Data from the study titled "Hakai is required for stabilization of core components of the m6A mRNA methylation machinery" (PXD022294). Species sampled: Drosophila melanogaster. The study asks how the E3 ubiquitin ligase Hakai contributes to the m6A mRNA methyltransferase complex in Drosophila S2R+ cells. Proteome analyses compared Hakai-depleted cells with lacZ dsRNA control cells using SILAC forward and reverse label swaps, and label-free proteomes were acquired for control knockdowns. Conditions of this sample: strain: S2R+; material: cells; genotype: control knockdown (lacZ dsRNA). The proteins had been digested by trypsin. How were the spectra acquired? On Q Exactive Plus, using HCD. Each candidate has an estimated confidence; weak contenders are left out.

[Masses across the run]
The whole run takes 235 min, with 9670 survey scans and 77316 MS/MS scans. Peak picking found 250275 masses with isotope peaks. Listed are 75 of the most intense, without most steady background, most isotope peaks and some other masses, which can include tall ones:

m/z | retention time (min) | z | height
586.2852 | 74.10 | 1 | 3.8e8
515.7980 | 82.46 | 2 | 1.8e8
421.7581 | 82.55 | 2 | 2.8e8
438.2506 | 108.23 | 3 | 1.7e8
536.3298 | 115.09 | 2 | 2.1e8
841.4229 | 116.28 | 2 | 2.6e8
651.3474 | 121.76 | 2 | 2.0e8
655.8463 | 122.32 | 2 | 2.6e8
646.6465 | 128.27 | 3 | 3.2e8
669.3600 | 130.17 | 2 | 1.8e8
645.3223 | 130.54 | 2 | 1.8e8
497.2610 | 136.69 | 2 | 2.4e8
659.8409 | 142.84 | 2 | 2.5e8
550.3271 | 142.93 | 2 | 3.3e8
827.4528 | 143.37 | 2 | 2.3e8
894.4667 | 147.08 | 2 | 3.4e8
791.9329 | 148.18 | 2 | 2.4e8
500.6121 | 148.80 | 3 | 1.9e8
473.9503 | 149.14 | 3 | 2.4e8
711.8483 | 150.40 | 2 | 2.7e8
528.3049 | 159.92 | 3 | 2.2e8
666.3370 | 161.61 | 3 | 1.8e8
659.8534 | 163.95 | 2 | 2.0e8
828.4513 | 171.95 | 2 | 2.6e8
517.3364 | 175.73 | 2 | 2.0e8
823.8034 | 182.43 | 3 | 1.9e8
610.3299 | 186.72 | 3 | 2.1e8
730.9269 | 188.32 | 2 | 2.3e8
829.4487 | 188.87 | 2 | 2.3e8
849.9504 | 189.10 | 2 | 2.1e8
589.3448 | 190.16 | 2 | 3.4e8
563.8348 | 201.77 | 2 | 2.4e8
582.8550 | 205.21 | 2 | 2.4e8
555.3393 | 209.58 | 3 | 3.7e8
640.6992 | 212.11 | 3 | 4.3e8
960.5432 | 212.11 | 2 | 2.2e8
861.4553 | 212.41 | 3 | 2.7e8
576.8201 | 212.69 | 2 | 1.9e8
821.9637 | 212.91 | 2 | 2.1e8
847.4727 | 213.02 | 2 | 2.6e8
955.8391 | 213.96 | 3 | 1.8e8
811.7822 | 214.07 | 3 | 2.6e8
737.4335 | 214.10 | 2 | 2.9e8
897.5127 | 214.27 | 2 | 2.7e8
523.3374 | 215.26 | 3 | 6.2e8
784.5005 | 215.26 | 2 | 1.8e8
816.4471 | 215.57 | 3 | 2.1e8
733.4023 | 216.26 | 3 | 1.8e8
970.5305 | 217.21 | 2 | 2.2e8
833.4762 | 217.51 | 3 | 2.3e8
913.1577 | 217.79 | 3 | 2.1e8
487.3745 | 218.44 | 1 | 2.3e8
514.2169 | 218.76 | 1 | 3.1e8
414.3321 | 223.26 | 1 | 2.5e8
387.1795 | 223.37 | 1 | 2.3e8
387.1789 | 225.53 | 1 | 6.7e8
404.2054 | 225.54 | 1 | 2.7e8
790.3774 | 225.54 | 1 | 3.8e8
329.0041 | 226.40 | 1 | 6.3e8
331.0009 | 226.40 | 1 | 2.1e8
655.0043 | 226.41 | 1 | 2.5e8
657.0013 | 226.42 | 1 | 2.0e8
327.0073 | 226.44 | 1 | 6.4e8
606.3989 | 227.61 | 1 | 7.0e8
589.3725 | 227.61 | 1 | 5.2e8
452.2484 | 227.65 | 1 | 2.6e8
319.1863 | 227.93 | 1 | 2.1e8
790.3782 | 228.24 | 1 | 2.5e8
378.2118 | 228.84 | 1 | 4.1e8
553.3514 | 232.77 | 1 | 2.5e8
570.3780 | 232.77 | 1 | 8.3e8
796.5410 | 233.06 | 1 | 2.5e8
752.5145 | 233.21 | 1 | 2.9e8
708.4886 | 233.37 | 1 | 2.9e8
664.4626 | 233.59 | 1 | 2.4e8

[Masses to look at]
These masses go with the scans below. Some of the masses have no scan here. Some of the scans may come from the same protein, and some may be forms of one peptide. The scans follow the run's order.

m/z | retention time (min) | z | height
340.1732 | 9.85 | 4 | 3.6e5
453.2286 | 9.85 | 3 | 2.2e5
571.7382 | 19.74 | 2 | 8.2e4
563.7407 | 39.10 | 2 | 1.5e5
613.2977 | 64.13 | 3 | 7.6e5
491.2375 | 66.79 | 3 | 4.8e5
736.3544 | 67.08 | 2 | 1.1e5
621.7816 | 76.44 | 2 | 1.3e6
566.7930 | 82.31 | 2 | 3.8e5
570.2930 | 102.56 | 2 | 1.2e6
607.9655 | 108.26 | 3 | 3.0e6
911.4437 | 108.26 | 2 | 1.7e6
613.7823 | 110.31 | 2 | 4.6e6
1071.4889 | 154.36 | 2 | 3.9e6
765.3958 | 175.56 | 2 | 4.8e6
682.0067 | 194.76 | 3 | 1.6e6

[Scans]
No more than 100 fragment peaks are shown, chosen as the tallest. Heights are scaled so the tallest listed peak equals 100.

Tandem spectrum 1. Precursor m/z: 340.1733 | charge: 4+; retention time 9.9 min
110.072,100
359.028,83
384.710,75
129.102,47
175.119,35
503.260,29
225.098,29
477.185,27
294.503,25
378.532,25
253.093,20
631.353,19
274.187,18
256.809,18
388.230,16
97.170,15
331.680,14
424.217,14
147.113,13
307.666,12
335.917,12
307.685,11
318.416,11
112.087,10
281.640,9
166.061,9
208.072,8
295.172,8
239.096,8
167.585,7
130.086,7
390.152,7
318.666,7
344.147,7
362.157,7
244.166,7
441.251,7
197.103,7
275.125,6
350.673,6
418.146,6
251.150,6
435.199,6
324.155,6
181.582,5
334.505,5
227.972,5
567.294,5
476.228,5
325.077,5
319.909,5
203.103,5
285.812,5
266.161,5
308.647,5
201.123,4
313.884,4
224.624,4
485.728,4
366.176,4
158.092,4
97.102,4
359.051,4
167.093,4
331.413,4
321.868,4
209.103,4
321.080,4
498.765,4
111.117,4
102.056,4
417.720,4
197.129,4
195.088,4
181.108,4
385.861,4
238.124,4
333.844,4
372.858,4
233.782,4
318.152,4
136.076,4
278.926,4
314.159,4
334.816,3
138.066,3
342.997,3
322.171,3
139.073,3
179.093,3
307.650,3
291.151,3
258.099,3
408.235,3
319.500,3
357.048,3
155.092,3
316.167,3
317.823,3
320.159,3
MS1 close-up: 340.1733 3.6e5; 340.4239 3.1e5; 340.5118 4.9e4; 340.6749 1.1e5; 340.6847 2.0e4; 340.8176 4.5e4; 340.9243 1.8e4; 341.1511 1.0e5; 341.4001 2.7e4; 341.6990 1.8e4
Best match: SHHDIHKDNVR, probability 99%
Fragment annotation: 110.072 is Imm-H, 112.087 is Imm-R-NH3, 158.092 is y1-NH3, 175.119 is y1, 181.582 is b3++, 197.103 is a2, 225.098 is b2, 239.096 is b4++, 251.150 is int. IH, 253.093 is int. HD, 256.809 is y6+++, 266.161 is int. HK, 274.187 is y2, 275.125 is int. HH, 285.812 is b7+++, 294.503 is y7+++, 307.666 is y5-NH3++, 318.416 is y10++++, 318.666 is y10++++ 13C, 324.155 is b8+++, 335.917 is precursor-NH3++++, 344.147 is b3-H2O, 362.157 is b3, 366.176 is int. HDI, 378.532 is y9+++, 384.710 is y6++, 388.230 is y3, 390.152 is int. HHD, 424.217 is y10+++, 441.251 is y7++, 477.185 is b4, 485.728 is b8++, 498.765 is y8++, 503.260 is y4, 567.294 is y9++, 631.353 is y5

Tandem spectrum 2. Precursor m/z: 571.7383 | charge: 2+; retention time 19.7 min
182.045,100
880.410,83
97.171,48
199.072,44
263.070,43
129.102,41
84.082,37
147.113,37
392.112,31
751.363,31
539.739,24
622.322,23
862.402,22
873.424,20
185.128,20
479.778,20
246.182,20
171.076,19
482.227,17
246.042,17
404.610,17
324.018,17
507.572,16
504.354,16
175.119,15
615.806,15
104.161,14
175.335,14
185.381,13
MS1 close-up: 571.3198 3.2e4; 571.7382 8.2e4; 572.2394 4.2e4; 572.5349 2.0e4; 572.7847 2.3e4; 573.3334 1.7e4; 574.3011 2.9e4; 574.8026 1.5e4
Best match: DM[+15.9949]EEQTM[+15.9949]VK, probability 99%
Fragment annotation: 84.082 is Imm-K-NH3, 129.102 is y1-H2O, 147.113 is y1, 199.072 is b2-CH4SO, 246.182 is y2, 263.070 is b2, 392.112 is b3, 539.739 is precursor-CH4SO++, 622.322 is y5, 751.363 is y6, 862.402 is y7-H2O, 880.410 is y7

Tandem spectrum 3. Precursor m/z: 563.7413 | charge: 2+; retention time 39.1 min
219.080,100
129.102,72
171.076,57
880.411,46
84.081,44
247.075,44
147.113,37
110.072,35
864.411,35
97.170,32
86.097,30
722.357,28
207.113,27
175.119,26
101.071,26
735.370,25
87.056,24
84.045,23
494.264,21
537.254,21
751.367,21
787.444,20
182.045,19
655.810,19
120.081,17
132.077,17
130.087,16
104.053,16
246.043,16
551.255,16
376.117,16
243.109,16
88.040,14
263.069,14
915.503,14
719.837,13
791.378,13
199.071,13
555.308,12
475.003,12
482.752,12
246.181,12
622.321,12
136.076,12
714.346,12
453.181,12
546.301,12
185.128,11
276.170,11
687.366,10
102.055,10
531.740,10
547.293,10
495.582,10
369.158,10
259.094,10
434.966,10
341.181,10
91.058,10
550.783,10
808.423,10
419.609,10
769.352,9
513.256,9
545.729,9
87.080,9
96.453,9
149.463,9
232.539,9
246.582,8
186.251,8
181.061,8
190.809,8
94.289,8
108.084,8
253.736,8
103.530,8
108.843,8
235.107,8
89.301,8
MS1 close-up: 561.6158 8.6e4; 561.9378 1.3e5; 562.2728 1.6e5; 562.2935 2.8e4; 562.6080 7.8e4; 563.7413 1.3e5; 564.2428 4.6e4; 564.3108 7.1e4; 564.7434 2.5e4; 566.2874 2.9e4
Relative to scan 2, this peptide measures about 15.99 Da lighter. The peaks in common include that scan's y1, y2, y5, y6 and y7. Shifted by that mass: that scan's b2 to 247.075, b3 to 376.117.
Best match: DMEEQTM[+15.9949]VK, probability 99%
Fragment annotation: 84.045 is Imm-E-H2O, 84.081 is Imm-K-NH3, 88.040 is a1, 101.071 is Imm-Q, 102.055 is Imm-E, 104.053 is Imm-M, 129.102 is y1-H2O, 130.087 is y1-NH3, 147.113 is y1, 219.080 is a2, 246.181 is y2, 247.075 is b2, 376.117 is b3, 494.264 is y4, 531.740 is precursor-CH4SO++, 622.321 is y5, 687.366 is y6-CH4SO, 751.367 is y6, 880.411 is y7

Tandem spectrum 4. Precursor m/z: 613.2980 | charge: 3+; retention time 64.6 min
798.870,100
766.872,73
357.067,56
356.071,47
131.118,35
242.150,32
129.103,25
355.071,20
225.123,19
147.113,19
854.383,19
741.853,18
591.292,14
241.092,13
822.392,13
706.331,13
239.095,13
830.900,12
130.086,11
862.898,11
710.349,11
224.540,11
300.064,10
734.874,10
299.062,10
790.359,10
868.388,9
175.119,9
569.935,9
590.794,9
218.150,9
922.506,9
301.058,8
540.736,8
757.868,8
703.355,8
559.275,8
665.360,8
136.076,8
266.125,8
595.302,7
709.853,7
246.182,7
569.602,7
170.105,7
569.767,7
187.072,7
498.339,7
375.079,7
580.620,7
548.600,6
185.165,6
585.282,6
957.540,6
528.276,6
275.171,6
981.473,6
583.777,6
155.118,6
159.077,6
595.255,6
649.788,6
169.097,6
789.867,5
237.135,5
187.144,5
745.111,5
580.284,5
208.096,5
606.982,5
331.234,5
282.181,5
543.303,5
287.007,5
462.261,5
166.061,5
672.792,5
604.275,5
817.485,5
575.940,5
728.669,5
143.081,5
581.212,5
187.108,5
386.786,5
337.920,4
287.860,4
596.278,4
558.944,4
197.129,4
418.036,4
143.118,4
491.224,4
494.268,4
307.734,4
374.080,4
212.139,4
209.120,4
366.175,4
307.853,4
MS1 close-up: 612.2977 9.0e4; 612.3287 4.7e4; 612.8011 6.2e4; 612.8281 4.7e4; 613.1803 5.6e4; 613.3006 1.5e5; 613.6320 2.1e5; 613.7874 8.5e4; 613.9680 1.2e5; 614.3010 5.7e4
Against scan 3, this peptide measures about 711.40 Da heavier. Recurring here: scan 3's y1, y2 and y4.
Best match: LQNALRDM[+15.9949]EEQTM[+15.9949]VK, probability 99%
Fragment annotation: 129.103 is y1-H2O, 130.086 is y1-NH3, 147.113 is y1, 225.123 is b2-NH3, 242.150 is b2, 246.182 is y2, 494.268 is y4, 649.788 is y10++, 706.331 is y11++, 709.853 is y12-CH4SO++, 710.349 is y12-CH4SO++ 13C, 741.853 is y12++, 766.872 is y13-CH4SO++, 789.867 is y13-H2O++, 790.359 is y13-NH3++, 798.870 is y13++, 830.900 is y14-CH4SO++, 854.383 is y14-NH3++, 862.898 is y14++

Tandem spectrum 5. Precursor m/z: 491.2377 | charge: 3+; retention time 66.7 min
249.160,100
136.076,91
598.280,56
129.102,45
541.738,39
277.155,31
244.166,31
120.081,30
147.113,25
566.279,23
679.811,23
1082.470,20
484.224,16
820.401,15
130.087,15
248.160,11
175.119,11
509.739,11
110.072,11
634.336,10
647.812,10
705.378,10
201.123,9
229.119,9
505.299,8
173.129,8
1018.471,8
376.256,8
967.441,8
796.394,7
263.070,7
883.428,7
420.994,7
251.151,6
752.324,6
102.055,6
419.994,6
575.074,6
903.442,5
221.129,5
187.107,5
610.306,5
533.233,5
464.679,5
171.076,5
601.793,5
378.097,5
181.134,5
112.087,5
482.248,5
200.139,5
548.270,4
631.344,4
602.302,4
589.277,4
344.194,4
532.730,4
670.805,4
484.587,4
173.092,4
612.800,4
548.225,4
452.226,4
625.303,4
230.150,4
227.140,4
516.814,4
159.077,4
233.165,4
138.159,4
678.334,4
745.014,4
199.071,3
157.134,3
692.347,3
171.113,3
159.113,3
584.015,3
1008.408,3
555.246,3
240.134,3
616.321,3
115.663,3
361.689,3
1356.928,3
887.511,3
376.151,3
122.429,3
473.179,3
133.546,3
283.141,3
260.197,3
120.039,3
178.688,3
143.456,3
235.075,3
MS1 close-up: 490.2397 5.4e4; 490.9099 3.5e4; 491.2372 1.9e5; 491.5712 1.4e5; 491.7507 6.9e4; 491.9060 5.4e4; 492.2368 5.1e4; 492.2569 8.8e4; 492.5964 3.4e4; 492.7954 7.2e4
Best match: LYIDM[+15.9949]DAEEKTK, probability 99%
Fragment annotation: 102.055 is Imm-E, 129.102 is y1-H2O, 130.087 is y1-NH3, 136.076 is Imm-Y, 147.113 is y1, 201.123 is int. ID-CO, 229.119 is int. ID, 230.150 is y2-H2O, 235.075 is int. DM[+15.9949]-CO, 248.160 is y2, 249.160 is a2, 263.070 is int. DM[+15.9949], 277.155 is b2, 376.151 is int. IDM[+15.9949], 376.256 is y3, 378.097 is int. DM[+15.9949]D, 452.226 is y8-CH4SO++, 484.224 is y8++, 505.299 is y4, 509.739 is y9-CH4SO++, 532.730 is y9-H2O++, 533.233 is y9-H2O++ 13C, 541.738 is y9++, 566.279 is y10-CH4SO++, 589.277 is y10-H2O++, 598.280 is y10++, 634.336 is y5, 647.812 is y11-CH4SO++, 670.805 is y11-H2O++, 679.811 is y11++, 705.378 is y6, 820.401 is y7, 903.442 is y8-CH4SO, 967.441 is y8, 1018.471 is y9-CH4SO, 1082.470 is y9

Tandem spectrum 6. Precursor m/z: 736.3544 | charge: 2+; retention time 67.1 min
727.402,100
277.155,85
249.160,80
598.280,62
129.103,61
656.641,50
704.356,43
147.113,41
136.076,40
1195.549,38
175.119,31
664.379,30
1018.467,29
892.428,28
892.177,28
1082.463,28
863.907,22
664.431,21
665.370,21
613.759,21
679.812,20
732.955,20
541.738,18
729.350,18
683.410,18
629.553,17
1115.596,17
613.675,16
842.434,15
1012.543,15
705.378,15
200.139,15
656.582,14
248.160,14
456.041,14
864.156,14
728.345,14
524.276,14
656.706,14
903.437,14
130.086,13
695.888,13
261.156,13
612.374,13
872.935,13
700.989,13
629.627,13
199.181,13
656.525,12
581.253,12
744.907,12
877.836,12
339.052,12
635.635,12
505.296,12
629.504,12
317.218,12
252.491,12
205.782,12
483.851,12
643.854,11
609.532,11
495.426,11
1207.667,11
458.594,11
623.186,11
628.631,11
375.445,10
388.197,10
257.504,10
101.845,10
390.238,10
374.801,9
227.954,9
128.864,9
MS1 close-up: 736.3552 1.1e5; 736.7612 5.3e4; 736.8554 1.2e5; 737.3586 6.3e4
Same neutral mass as scan 5, in a different charge state and at about the same time. The peaks in common include scan 5's y1, y2, y4, y6, y9, y9++, y10++ and y11++.
Best match: LYIDM[+15.9949]DAEEKTK, probability 99%
Fragment annotation: 129.103 is y1-H2O, 130.086 is y1-NH3, 136.076 is Imm-Y, 147.113 is y1, 248.160 is y2, 249.160 is a2, 277.155 is b2, 390.238 is b3, 505.296 is y4, 541.738 is y9++, 598.280 is y10++, 679.812 is y11++, 704.356 is precursor-CH4SO++, 705.378 is y6, 903.437 is y8-CH4SO, 1018.467 is y9-CH4SO, 1082.463 is y9, 1195.549 is y10

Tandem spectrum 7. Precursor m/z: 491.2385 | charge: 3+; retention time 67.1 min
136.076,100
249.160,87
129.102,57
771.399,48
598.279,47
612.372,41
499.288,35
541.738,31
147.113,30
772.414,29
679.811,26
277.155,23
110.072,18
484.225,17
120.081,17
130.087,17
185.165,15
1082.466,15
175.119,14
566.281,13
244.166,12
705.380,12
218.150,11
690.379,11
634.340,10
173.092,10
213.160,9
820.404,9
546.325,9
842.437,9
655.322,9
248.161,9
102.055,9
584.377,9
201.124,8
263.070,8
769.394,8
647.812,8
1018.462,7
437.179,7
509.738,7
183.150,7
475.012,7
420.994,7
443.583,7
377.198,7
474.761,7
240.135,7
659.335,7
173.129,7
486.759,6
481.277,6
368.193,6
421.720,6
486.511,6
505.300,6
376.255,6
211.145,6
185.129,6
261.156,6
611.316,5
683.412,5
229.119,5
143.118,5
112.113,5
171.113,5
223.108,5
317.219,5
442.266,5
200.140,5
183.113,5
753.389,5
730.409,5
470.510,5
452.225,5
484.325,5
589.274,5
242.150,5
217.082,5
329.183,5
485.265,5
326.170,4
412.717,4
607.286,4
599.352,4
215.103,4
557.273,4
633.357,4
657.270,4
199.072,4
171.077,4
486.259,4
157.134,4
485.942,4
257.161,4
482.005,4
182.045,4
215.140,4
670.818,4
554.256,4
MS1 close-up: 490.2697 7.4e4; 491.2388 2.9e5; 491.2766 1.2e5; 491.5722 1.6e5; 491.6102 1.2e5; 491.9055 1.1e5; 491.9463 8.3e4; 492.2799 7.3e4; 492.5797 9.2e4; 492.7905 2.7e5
The same neutral mass as scan 6, in a different charge state and at about the same time. Shared peaks include scan 6's y1, y2, y4, y6, y9, y9++, y10++ and y11++.
Best match: LYIDM[+15.9949]DAEEKTK, probability 99%
Fragment annotation: 102.055 is Imm-E, 129.102 is y1-H2O, 130.087 is y1-NH3, 136.076 is Imm-Y, 147.113 is y1, 248.161 is y2, 249.160 is a2, 277.155 is b2, 376.255 is y3, 452.225 is y8-CH4SO++, 484.225 is y8++, 505.300 is y4, 509.738 is y9-CH4SO++, 541.738 is y9++, 566.281 is y10-CH4SO++, 589.274 is y10-H2O++, 598.279 is y10++, 634.340 is y5, 647.812 is y11-CH4SO++, 679.811 is y11++, 705.380 is y6, 820.404 is y7, 1018.462 is y9-CH4SO, 1082.466 is y9

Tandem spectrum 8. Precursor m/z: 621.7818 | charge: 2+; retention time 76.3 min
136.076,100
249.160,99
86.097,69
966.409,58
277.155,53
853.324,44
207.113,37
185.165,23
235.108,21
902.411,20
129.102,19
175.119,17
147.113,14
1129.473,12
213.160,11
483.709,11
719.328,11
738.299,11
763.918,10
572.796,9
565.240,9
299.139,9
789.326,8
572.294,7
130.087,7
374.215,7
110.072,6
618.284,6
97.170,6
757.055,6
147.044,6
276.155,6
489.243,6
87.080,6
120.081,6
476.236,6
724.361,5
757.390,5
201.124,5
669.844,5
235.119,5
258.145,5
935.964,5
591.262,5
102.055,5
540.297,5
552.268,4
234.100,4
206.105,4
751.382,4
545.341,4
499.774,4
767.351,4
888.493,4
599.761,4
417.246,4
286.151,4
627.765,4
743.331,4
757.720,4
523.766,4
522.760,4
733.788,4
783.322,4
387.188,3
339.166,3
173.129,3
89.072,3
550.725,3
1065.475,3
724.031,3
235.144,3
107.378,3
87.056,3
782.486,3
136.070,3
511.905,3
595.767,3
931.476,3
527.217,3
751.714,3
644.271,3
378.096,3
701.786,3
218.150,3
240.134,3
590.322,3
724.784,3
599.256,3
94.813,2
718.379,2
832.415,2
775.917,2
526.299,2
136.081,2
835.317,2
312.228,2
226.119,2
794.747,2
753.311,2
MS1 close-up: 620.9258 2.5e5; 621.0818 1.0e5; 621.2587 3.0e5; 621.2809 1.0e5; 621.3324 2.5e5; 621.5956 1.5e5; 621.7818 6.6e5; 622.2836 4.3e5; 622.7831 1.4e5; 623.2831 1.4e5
Against scan 5, the neutral mass is about 229.14 Da lighter. Recurring here: that scan's b2 and y1. Shifted by that mass: that scan's y4 to 276.155 (y2 here), y6 to 476.236 (y4 here), y7 to 591.262 (y5 here), y8 to 738.299 (y6 here), y9 to 853.324 (y7 here).
Best match: LYIDM[+15.9949]DAEEK, probability 99%
Fragment annotation: 86.097 is Imm-L/I, 102.055 is Imm-E, 129.102 is y1-H2O, 130.087 is y1-NH3, 136.076 is Imm-Y, 147.113 is y1, 249.160 is a2, 258.145 is y2-H2O, 276.155 is y2, 277.155 is b2, 378.096 is int. DM[+15.9949]D, 387.188 is y3-H2O, 476.236 is y4, 483.709 is y8++, 565.240 is y9++, 591.262 is y5, 738.299 is y6, 789.326 is y7-CH4SO, 835.317 is y7-H2O, 853.324 is y7, 902.411 is y8-CH4SO, 966.409 is y8, 1065.475 is y9-CH4SO, 1129.473 is y9

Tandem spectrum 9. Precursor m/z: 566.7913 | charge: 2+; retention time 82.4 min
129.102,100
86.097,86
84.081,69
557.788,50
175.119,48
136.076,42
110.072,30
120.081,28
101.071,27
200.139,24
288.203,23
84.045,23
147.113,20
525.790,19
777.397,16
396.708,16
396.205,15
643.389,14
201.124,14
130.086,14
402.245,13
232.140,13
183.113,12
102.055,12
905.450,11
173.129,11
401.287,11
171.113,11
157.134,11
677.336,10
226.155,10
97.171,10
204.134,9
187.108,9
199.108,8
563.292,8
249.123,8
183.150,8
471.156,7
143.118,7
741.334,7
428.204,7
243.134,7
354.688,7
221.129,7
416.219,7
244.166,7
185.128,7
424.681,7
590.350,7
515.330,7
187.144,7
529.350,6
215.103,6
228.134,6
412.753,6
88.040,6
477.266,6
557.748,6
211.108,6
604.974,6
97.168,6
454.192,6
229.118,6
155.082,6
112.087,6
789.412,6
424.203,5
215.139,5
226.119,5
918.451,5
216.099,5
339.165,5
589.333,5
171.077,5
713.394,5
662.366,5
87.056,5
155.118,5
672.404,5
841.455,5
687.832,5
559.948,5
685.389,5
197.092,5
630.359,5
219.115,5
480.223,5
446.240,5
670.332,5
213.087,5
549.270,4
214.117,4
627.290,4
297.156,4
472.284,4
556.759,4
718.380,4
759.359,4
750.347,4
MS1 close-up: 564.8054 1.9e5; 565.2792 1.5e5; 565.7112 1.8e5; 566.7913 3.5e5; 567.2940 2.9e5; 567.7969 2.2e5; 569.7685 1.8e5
Best match: QVQDM[+15.9949]LGIGR, probability 99%
Fragment annotation: 84.045 is Imm-Q-NH3, 86.097 is Imm-L/I, 88.040 is Imm-D, 101.071 is a1, 112.087 is Imm-R-NH3, 175.119 is y1, 200.139 is a2, 211.108 is b2-NH3, 228.134 is b2, 232.140 is y2, 339.165 is b3-NH3, 402.245 is y4, 454.192 is b4-NH3, 515.330 is y5, 557.788 is precursor-H2O++, 662.366 is y6, 713.394 is y7-CH4SO, 777.397 is y7, 841.455 is y8-CH4SO, 905.450 is y8

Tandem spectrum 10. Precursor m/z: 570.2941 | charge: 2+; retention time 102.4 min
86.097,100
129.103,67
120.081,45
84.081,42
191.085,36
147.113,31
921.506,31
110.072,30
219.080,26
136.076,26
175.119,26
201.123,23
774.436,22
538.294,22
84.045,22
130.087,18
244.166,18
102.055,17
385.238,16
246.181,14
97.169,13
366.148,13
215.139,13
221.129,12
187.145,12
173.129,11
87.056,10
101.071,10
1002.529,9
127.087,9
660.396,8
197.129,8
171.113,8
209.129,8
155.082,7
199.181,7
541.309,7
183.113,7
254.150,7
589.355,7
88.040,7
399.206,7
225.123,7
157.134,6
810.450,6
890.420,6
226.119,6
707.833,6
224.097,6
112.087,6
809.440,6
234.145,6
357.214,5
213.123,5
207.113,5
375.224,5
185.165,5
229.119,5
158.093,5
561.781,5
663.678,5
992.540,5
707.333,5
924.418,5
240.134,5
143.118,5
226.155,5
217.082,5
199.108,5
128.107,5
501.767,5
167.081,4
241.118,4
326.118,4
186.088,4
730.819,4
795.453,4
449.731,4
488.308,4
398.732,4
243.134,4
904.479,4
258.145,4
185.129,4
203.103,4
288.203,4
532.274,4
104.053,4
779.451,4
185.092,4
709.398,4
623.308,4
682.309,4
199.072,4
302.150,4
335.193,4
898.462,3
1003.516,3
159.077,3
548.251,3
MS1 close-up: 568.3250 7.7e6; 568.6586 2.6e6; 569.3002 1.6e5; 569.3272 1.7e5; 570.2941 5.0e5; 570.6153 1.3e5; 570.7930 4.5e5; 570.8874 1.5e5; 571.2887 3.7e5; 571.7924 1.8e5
Best match: M[+15.9949]AFNATLEVK, probability 99%
Fragment annotation: 84.045 is Imm-E-H2O, 84.081 is Imm-K-NH3, 86.097 is Imm-L/I, 87.056 is Imm-N, 102.055 is Imm-E, 104.053 is Imm-M, 120.081 is Imm-F, 129.103 is y1-H2O, 130.087 is y1-NH3, 147.113 is y1, 155.082 is b2-CH4SO, 191.085 is a2, 219.080 is b2, 246.181 is y2, 302.150 is b3-CH4SO, 357.214 is y3-H2O, 366.148 is b3, 375.224 is y3, 488.308 is y4, 538.294 is precursor-CH4SO++, 561.781 is precursor-NH3++, 589.355 is y5, 660.396 is y6, 774.436 is y7, 904.479 is y8-NH3, 921.506 is y8, 992.540 is y9

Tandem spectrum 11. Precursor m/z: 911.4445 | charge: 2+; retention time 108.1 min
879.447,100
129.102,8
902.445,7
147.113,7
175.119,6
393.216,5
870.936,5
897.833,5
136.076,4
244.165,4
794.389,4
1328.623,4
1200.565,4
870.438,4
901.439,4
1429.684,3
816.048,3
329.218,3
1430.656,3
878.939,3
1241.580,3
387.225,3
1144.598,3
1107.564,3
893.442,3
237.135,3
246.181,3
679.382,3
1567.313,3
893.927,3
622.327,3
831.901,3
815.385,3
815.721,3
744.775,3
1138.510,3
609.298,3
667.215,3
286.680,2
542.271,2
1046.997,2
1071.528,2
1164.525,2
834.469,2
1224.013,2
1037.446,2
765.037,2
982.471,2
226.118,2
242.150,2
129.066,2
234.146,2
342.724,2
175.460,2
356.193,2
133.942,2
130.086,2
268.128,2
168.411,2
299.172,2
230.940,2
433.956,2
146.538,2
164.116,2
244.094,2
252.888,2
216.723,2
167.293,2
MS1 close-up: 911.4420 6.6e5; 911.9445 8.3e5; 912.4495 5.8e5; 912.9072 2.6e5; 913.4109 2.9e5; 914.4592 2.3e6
Against scan 4, the neutral mass is about 16.00 Da lighter. Recurring here: scan 4's b2, y1 and y2.
Best match: LQNALRDMEEQTM[+15.9949]VK, probability 99%
Fragment annotation: 129.102 is y1-H2O, 130.086 is y1-NH3, 147.113 is y1, 242.150 is b2, 246.181 is y2, 329.218 is y3-CH4SO, 356.193 is b3, 393.216 is y3, 622.327 is y5, 679.382 is b6-NH3, 879.447 is precursor-CH4SO++, 902.445 is precursor-H2O++, 1071.528 is b9, 1200.565 is b10, 1328.623 is b11, 1429.684 is b12

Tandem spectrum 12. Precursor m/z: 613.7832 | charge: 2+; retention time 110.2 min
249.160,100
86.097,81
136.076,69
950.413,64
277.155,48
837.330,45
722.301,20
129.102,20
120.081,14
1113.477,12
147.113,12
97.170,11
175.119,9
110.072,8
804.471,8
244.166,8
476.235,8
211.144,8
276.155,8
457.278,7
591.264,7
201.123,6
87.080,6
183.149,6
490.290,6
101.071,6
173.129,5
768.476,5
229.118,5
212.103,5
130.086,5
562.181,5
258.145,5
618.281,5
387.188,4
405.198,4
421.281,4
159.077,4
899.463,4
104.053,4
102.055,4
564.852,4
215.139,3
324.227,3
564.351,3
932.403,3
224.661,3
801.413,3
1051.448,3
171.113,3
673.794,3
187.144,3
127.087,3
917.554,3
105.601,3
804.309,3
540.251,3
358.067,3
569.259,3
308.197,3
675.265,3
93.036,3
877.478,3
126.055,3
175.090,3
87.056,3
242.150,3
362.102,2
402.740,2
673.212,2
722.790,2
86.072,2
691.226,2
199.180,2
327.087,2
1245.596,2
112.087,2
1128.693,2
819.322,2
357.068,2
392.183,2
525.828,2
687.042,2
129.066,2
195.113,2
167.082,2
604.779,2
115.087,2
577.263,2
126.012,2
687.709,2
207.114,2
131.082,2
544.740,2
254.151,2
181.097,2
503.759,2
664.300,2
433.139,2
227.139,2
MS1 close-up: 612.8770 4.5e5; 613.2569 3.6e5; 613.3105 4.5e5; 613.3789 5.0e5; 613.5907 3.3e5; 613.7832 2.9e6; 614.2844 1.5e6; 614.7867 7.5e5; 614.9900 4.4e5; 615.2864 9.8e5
Against scan 8, the neutral mass is about 16.00 Da lighter. Shared peaks include that scan's b2, y1, y2, y4 and y5. Moved by the same mass: scan 8's y6 to 722.301, y7 to 837.330, y8 to 950.413, y9 to 1113.477.
Best match: LYIDMDAEEK, probability 99%
Fragment annotation: 86.097 is Imm-L/I, 102.055 is Imm-E, 104.053 is Imm-M, 129.102 is y1-H2O, 130.086 is y1-NH3, 136.076 is Imm-Y, 147.113 is y1, 201.123 is int. ID-CO, 229.118 is int. ID, 249.160 is a2, 258.145 is y2-H2O, 276.155 is y2, 277.155 is b2, 362.102 is int. DMD, 387.188 is y3-H2O, 392.183 is int. YID, 405.198 is y3, 433.139 is int. DMDA, 476.235 is y4, 591.264 is y5, 604.779 is precursor-H2O++, 722.301 is y6, 819.322 is y7-H2O, 837.330 is y7, 932.403 is y8-H2O, 950.413 is y8, 1113.477 is y9

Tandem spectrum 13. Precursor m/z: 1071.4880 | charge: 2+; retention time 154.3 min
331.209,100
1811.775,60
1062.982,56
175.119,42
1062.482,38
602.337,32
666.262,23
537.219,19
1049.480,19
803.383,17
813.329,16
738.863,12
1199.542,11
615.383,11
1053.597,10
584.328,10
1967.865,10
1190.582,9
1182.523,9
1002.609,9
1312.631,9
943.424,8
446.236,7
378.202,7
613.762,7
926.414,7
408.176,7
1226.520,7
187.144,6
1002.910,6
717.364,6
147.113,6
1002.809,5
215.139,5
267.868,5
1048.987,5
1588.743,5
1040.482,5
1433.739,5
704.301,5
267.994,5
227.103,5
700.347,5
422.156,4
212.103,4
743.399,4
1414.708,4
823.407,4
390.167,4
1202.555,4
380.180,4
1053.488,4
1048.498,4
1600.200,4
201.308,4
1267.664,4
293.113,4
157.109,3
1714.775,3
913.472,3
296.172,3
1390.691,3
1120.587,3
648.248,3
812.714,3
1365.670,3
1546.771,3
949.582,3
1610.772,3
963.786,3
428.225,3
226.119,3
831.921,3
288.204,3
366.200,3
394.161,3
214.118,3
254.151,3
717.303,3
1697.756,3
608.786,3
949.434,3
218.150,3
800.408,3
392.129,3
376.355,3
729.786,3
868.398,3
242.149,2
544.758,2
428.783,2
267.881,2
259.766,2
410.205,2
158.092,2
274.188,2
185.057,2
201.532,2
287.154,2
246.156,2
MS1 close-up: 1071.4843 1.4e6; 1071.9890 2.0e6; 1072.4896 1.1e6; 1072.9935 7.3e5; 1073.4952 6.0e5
Best match: [+42.0106]-TTYEEFIQQNEDRDGVR, probability 99%
Fragment annotation: 157.109 is y1-H2O, 158.092 is y1-NH3, 175.119 is y1, 227.103 is b2-H2O, 242.149 is int. IQ, 274.188 is y2, 293.113 is int. YE, 331.209 is y3, 380.180 is a3, 390.167 is b3-H2O, 394.161 is int. TYE, 408.176 is b3, 422.156 is int. YEE, 428.225 is y4-H2O, 446.236 is y4, 537.219 is b4, 544.758 is y9++, 584.328 is y5-H2O, 602.337 is y5, 608.786 is y10++, 648.248 is b5-H2O, 666.262 is b5, 717.364 is y6, 738.863 is y12++, 803.383 is y13++, 813.329 is b6, 926.414 is b7, 943.424 is y8-NH3, 949.434 is y15++, 1062.482 is precursor-H2O++, 1062.982 is precursor-NH3++, 1182.523 is b9, 1199.542 is y10-NH3, 1312.631 is y11-NH3, 1588.743 is y13-NH3, 1811.775 is b14, 1967.865 is b16

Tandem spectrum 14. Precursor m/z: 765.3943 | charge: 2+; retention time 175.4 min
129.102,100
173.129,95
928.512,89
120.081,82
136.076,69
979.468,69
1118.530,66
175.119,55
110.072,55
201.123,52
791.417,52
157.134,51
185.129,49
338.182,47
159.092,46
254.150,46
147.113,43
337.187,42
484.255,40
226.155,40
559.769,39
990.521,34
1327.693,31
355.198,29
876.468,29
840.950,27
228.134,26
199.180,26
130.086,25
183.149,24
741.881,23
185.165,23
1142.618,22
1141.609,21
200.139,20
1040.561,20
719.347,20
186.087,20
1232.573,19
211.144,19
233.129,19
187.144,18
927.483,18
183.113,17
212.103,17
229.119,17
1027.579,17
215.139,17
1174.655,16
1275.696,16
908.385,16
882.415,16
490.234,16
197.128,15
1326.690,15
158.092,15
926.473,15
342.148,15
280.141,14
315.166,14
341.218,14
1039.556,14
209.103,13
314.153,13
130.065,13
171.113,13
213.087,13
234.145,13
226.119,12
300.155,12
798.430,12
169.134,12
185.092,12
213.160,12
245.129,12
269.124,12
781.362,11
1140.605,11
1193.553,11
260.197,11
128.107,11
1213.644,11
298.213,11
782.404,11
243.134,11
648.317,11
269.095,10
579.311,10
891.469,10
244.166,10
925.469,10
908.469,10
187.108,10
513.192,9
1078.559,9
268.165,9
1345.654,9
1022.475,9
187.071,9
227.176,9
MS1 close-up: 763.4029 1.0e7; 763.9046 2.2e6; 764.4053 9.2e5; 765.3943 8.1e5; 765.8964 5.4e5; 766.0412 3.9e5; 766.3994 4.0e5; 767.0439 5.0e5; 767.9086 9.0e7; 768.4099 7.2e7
Best match: AILNPLC[+125.0477]QVDYR, probability 99%
Fragment annotation: 136.076 is Imm-Y, 157.134 is a2, 158.092 is y1-NH3, 175.119 is y1, 185.129 is b2, 298.213 is b3, 338.182 is y2, 559.769 is y8++, 908.385 is y6, 1118.530 is y8, 1232.573 is y9, 1345.654 is y10

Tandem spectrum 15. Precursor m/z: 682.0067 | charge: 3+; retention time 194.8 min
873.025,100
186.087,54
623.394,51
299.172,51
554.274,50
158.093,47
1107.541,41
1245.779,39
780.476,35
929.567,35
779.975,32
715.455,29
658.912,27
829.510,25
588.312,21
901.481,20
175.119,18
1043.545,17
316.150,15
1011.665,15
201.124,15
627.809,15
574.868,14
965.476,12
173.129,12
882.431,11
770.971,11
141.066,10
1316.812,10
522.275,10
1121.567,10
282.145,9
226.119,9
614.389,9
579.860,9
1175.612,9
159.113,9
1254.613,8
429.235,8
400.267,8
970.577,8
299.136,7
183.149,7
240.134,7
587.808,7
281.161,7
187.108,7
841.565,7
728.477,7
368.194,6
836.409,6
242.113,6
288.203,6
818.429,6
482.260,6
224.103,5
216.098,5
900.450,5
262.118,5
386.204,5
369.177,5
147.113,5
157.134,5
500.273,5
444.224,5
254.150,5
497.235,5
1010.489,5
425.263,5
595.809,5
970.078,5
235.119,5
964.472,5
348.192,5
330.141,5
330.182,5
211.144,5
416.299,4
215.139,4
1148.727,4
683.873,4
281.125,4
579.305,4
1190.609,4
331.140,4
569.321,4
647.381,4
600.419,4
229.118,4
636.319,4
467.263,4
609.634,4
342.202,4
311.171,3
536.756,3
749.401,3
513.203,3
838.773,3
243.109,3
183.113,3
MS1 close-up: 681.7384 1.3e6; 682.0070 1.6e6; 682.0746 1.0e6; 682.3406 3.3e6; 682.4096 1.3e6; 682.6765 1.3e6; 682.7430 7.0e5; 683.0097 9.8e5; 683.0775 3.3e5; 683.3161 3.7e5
Best match: LSQNFSLFPQFM[+15.9949]YHLR, probability 99%
Fragment annotation: 158.093 is y1-NH3, 173.129 is a2, 175.119 is y1, 183.113 is b2-H2O, 201.124 is b2, 288.203 is y2, 311.171 is b3-H2O, 425.263 is y3, 497.235 is y7-NH3++, 522.275 is y8-CH4SO++, 554.274 is y8++, 595.809 is y9-CH4SO++, 627.809 is y9++, 818.429 is y6-CH4SO, 882.431 is y6, 1010.489 is y7, 1043.545 is y8-CH4SO, 1107.541 is y8, 1190.609 is y9-CH4SO, 1254.613 is y9
Probably co-isolated: NAISVEIAPHGLLQAILKR (3+, m/z 681.74): 186.087 is b2, 299.172 is b3, 386.204 is b4, 416.299 is y3, 600.419 is y5, 728.477 is y6, 841.565 is y7, 1011.665 is y9, 1148.727 is y10, 1245.779 is y11, 1316.812 is y12

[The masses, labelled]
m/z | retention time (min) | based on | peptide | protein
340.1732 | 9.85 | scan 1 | SHHDIHKDNVR | Sec23
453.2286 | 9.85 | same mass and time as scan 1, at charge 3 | SHHDIHKDNVR | Sec23
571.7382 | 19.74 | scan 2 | DM[+15.9949]EEQTM[+15.9949]VK | BcDNA.GH06032 (Q9Y139)
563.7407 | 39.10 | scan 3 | DMEEQTM[+15.9949]VK | BcDNA.GH06032 (Q9Y139)
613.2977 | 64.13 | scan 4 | LQNALRDM[+15.9949]EEQTM[+15.9949]VK | BcDNA.GH06032 (Q9Y139)
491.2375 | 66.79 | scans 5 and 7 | LYIDM[+15.9949]DAEEKTK | BcDNA.GH06032 (Q9Y139)
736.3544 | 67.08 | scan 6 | LYIDM[+15.9949]DAEEKTK | BcDNA.GH06032 (Q9Y139)
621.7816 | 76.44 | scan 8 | LYIDM[+15.9949]DAEEK | BcDNA.GH06032 (Q9Y139)
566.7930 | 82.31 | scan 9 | QVQDM[+15.9949]LGIGR | Sec23
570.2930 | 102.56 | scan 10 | M[+15.9949]AFNATLEVK | Sec23
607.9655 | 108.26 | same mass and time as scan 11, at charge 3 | LQNALRDMEEQTM[+15.9949]VK | BcDNA.GH06032 (Q9Y139)
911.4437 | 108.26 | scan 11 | LQNALRDMEEQTM[+15.9949]VK | BcDNA.GH06032 (Q9Y139)
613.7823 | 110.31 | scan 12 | LYIDMDAEEK | BcDNA.GH06032 (Q9Y139)
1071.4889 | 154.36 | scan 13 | [+42.0106]-TTYEEFIQQNEDRDGVR | Sec23
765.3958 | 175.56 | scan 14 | AILNPLC[+125.0477]QVDYR | Sec23
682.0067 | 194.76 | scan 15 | LSQNFSLFPQFM[+15.9949]YHLR | Sec23

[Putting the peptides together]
- Scans 1, 9, 10, 13, 14 and 15: 6 peptides of Protein transport protein SEC23 (Sec23, A0A0B4K5Z8). These scans cover residues 2-18, 68-79, 199-208, 320-330, 408-417 and 578-593 of its 781 residues.
- Scans 2, 3, 4, 5, 6, 7, 8, 11 and 12: 4 peptides of BcDNA.GH06032 (BcDNA.GH06032, Q9Y139). These scans cover residues 947-961 and 1100-1111 of its 1225 residues.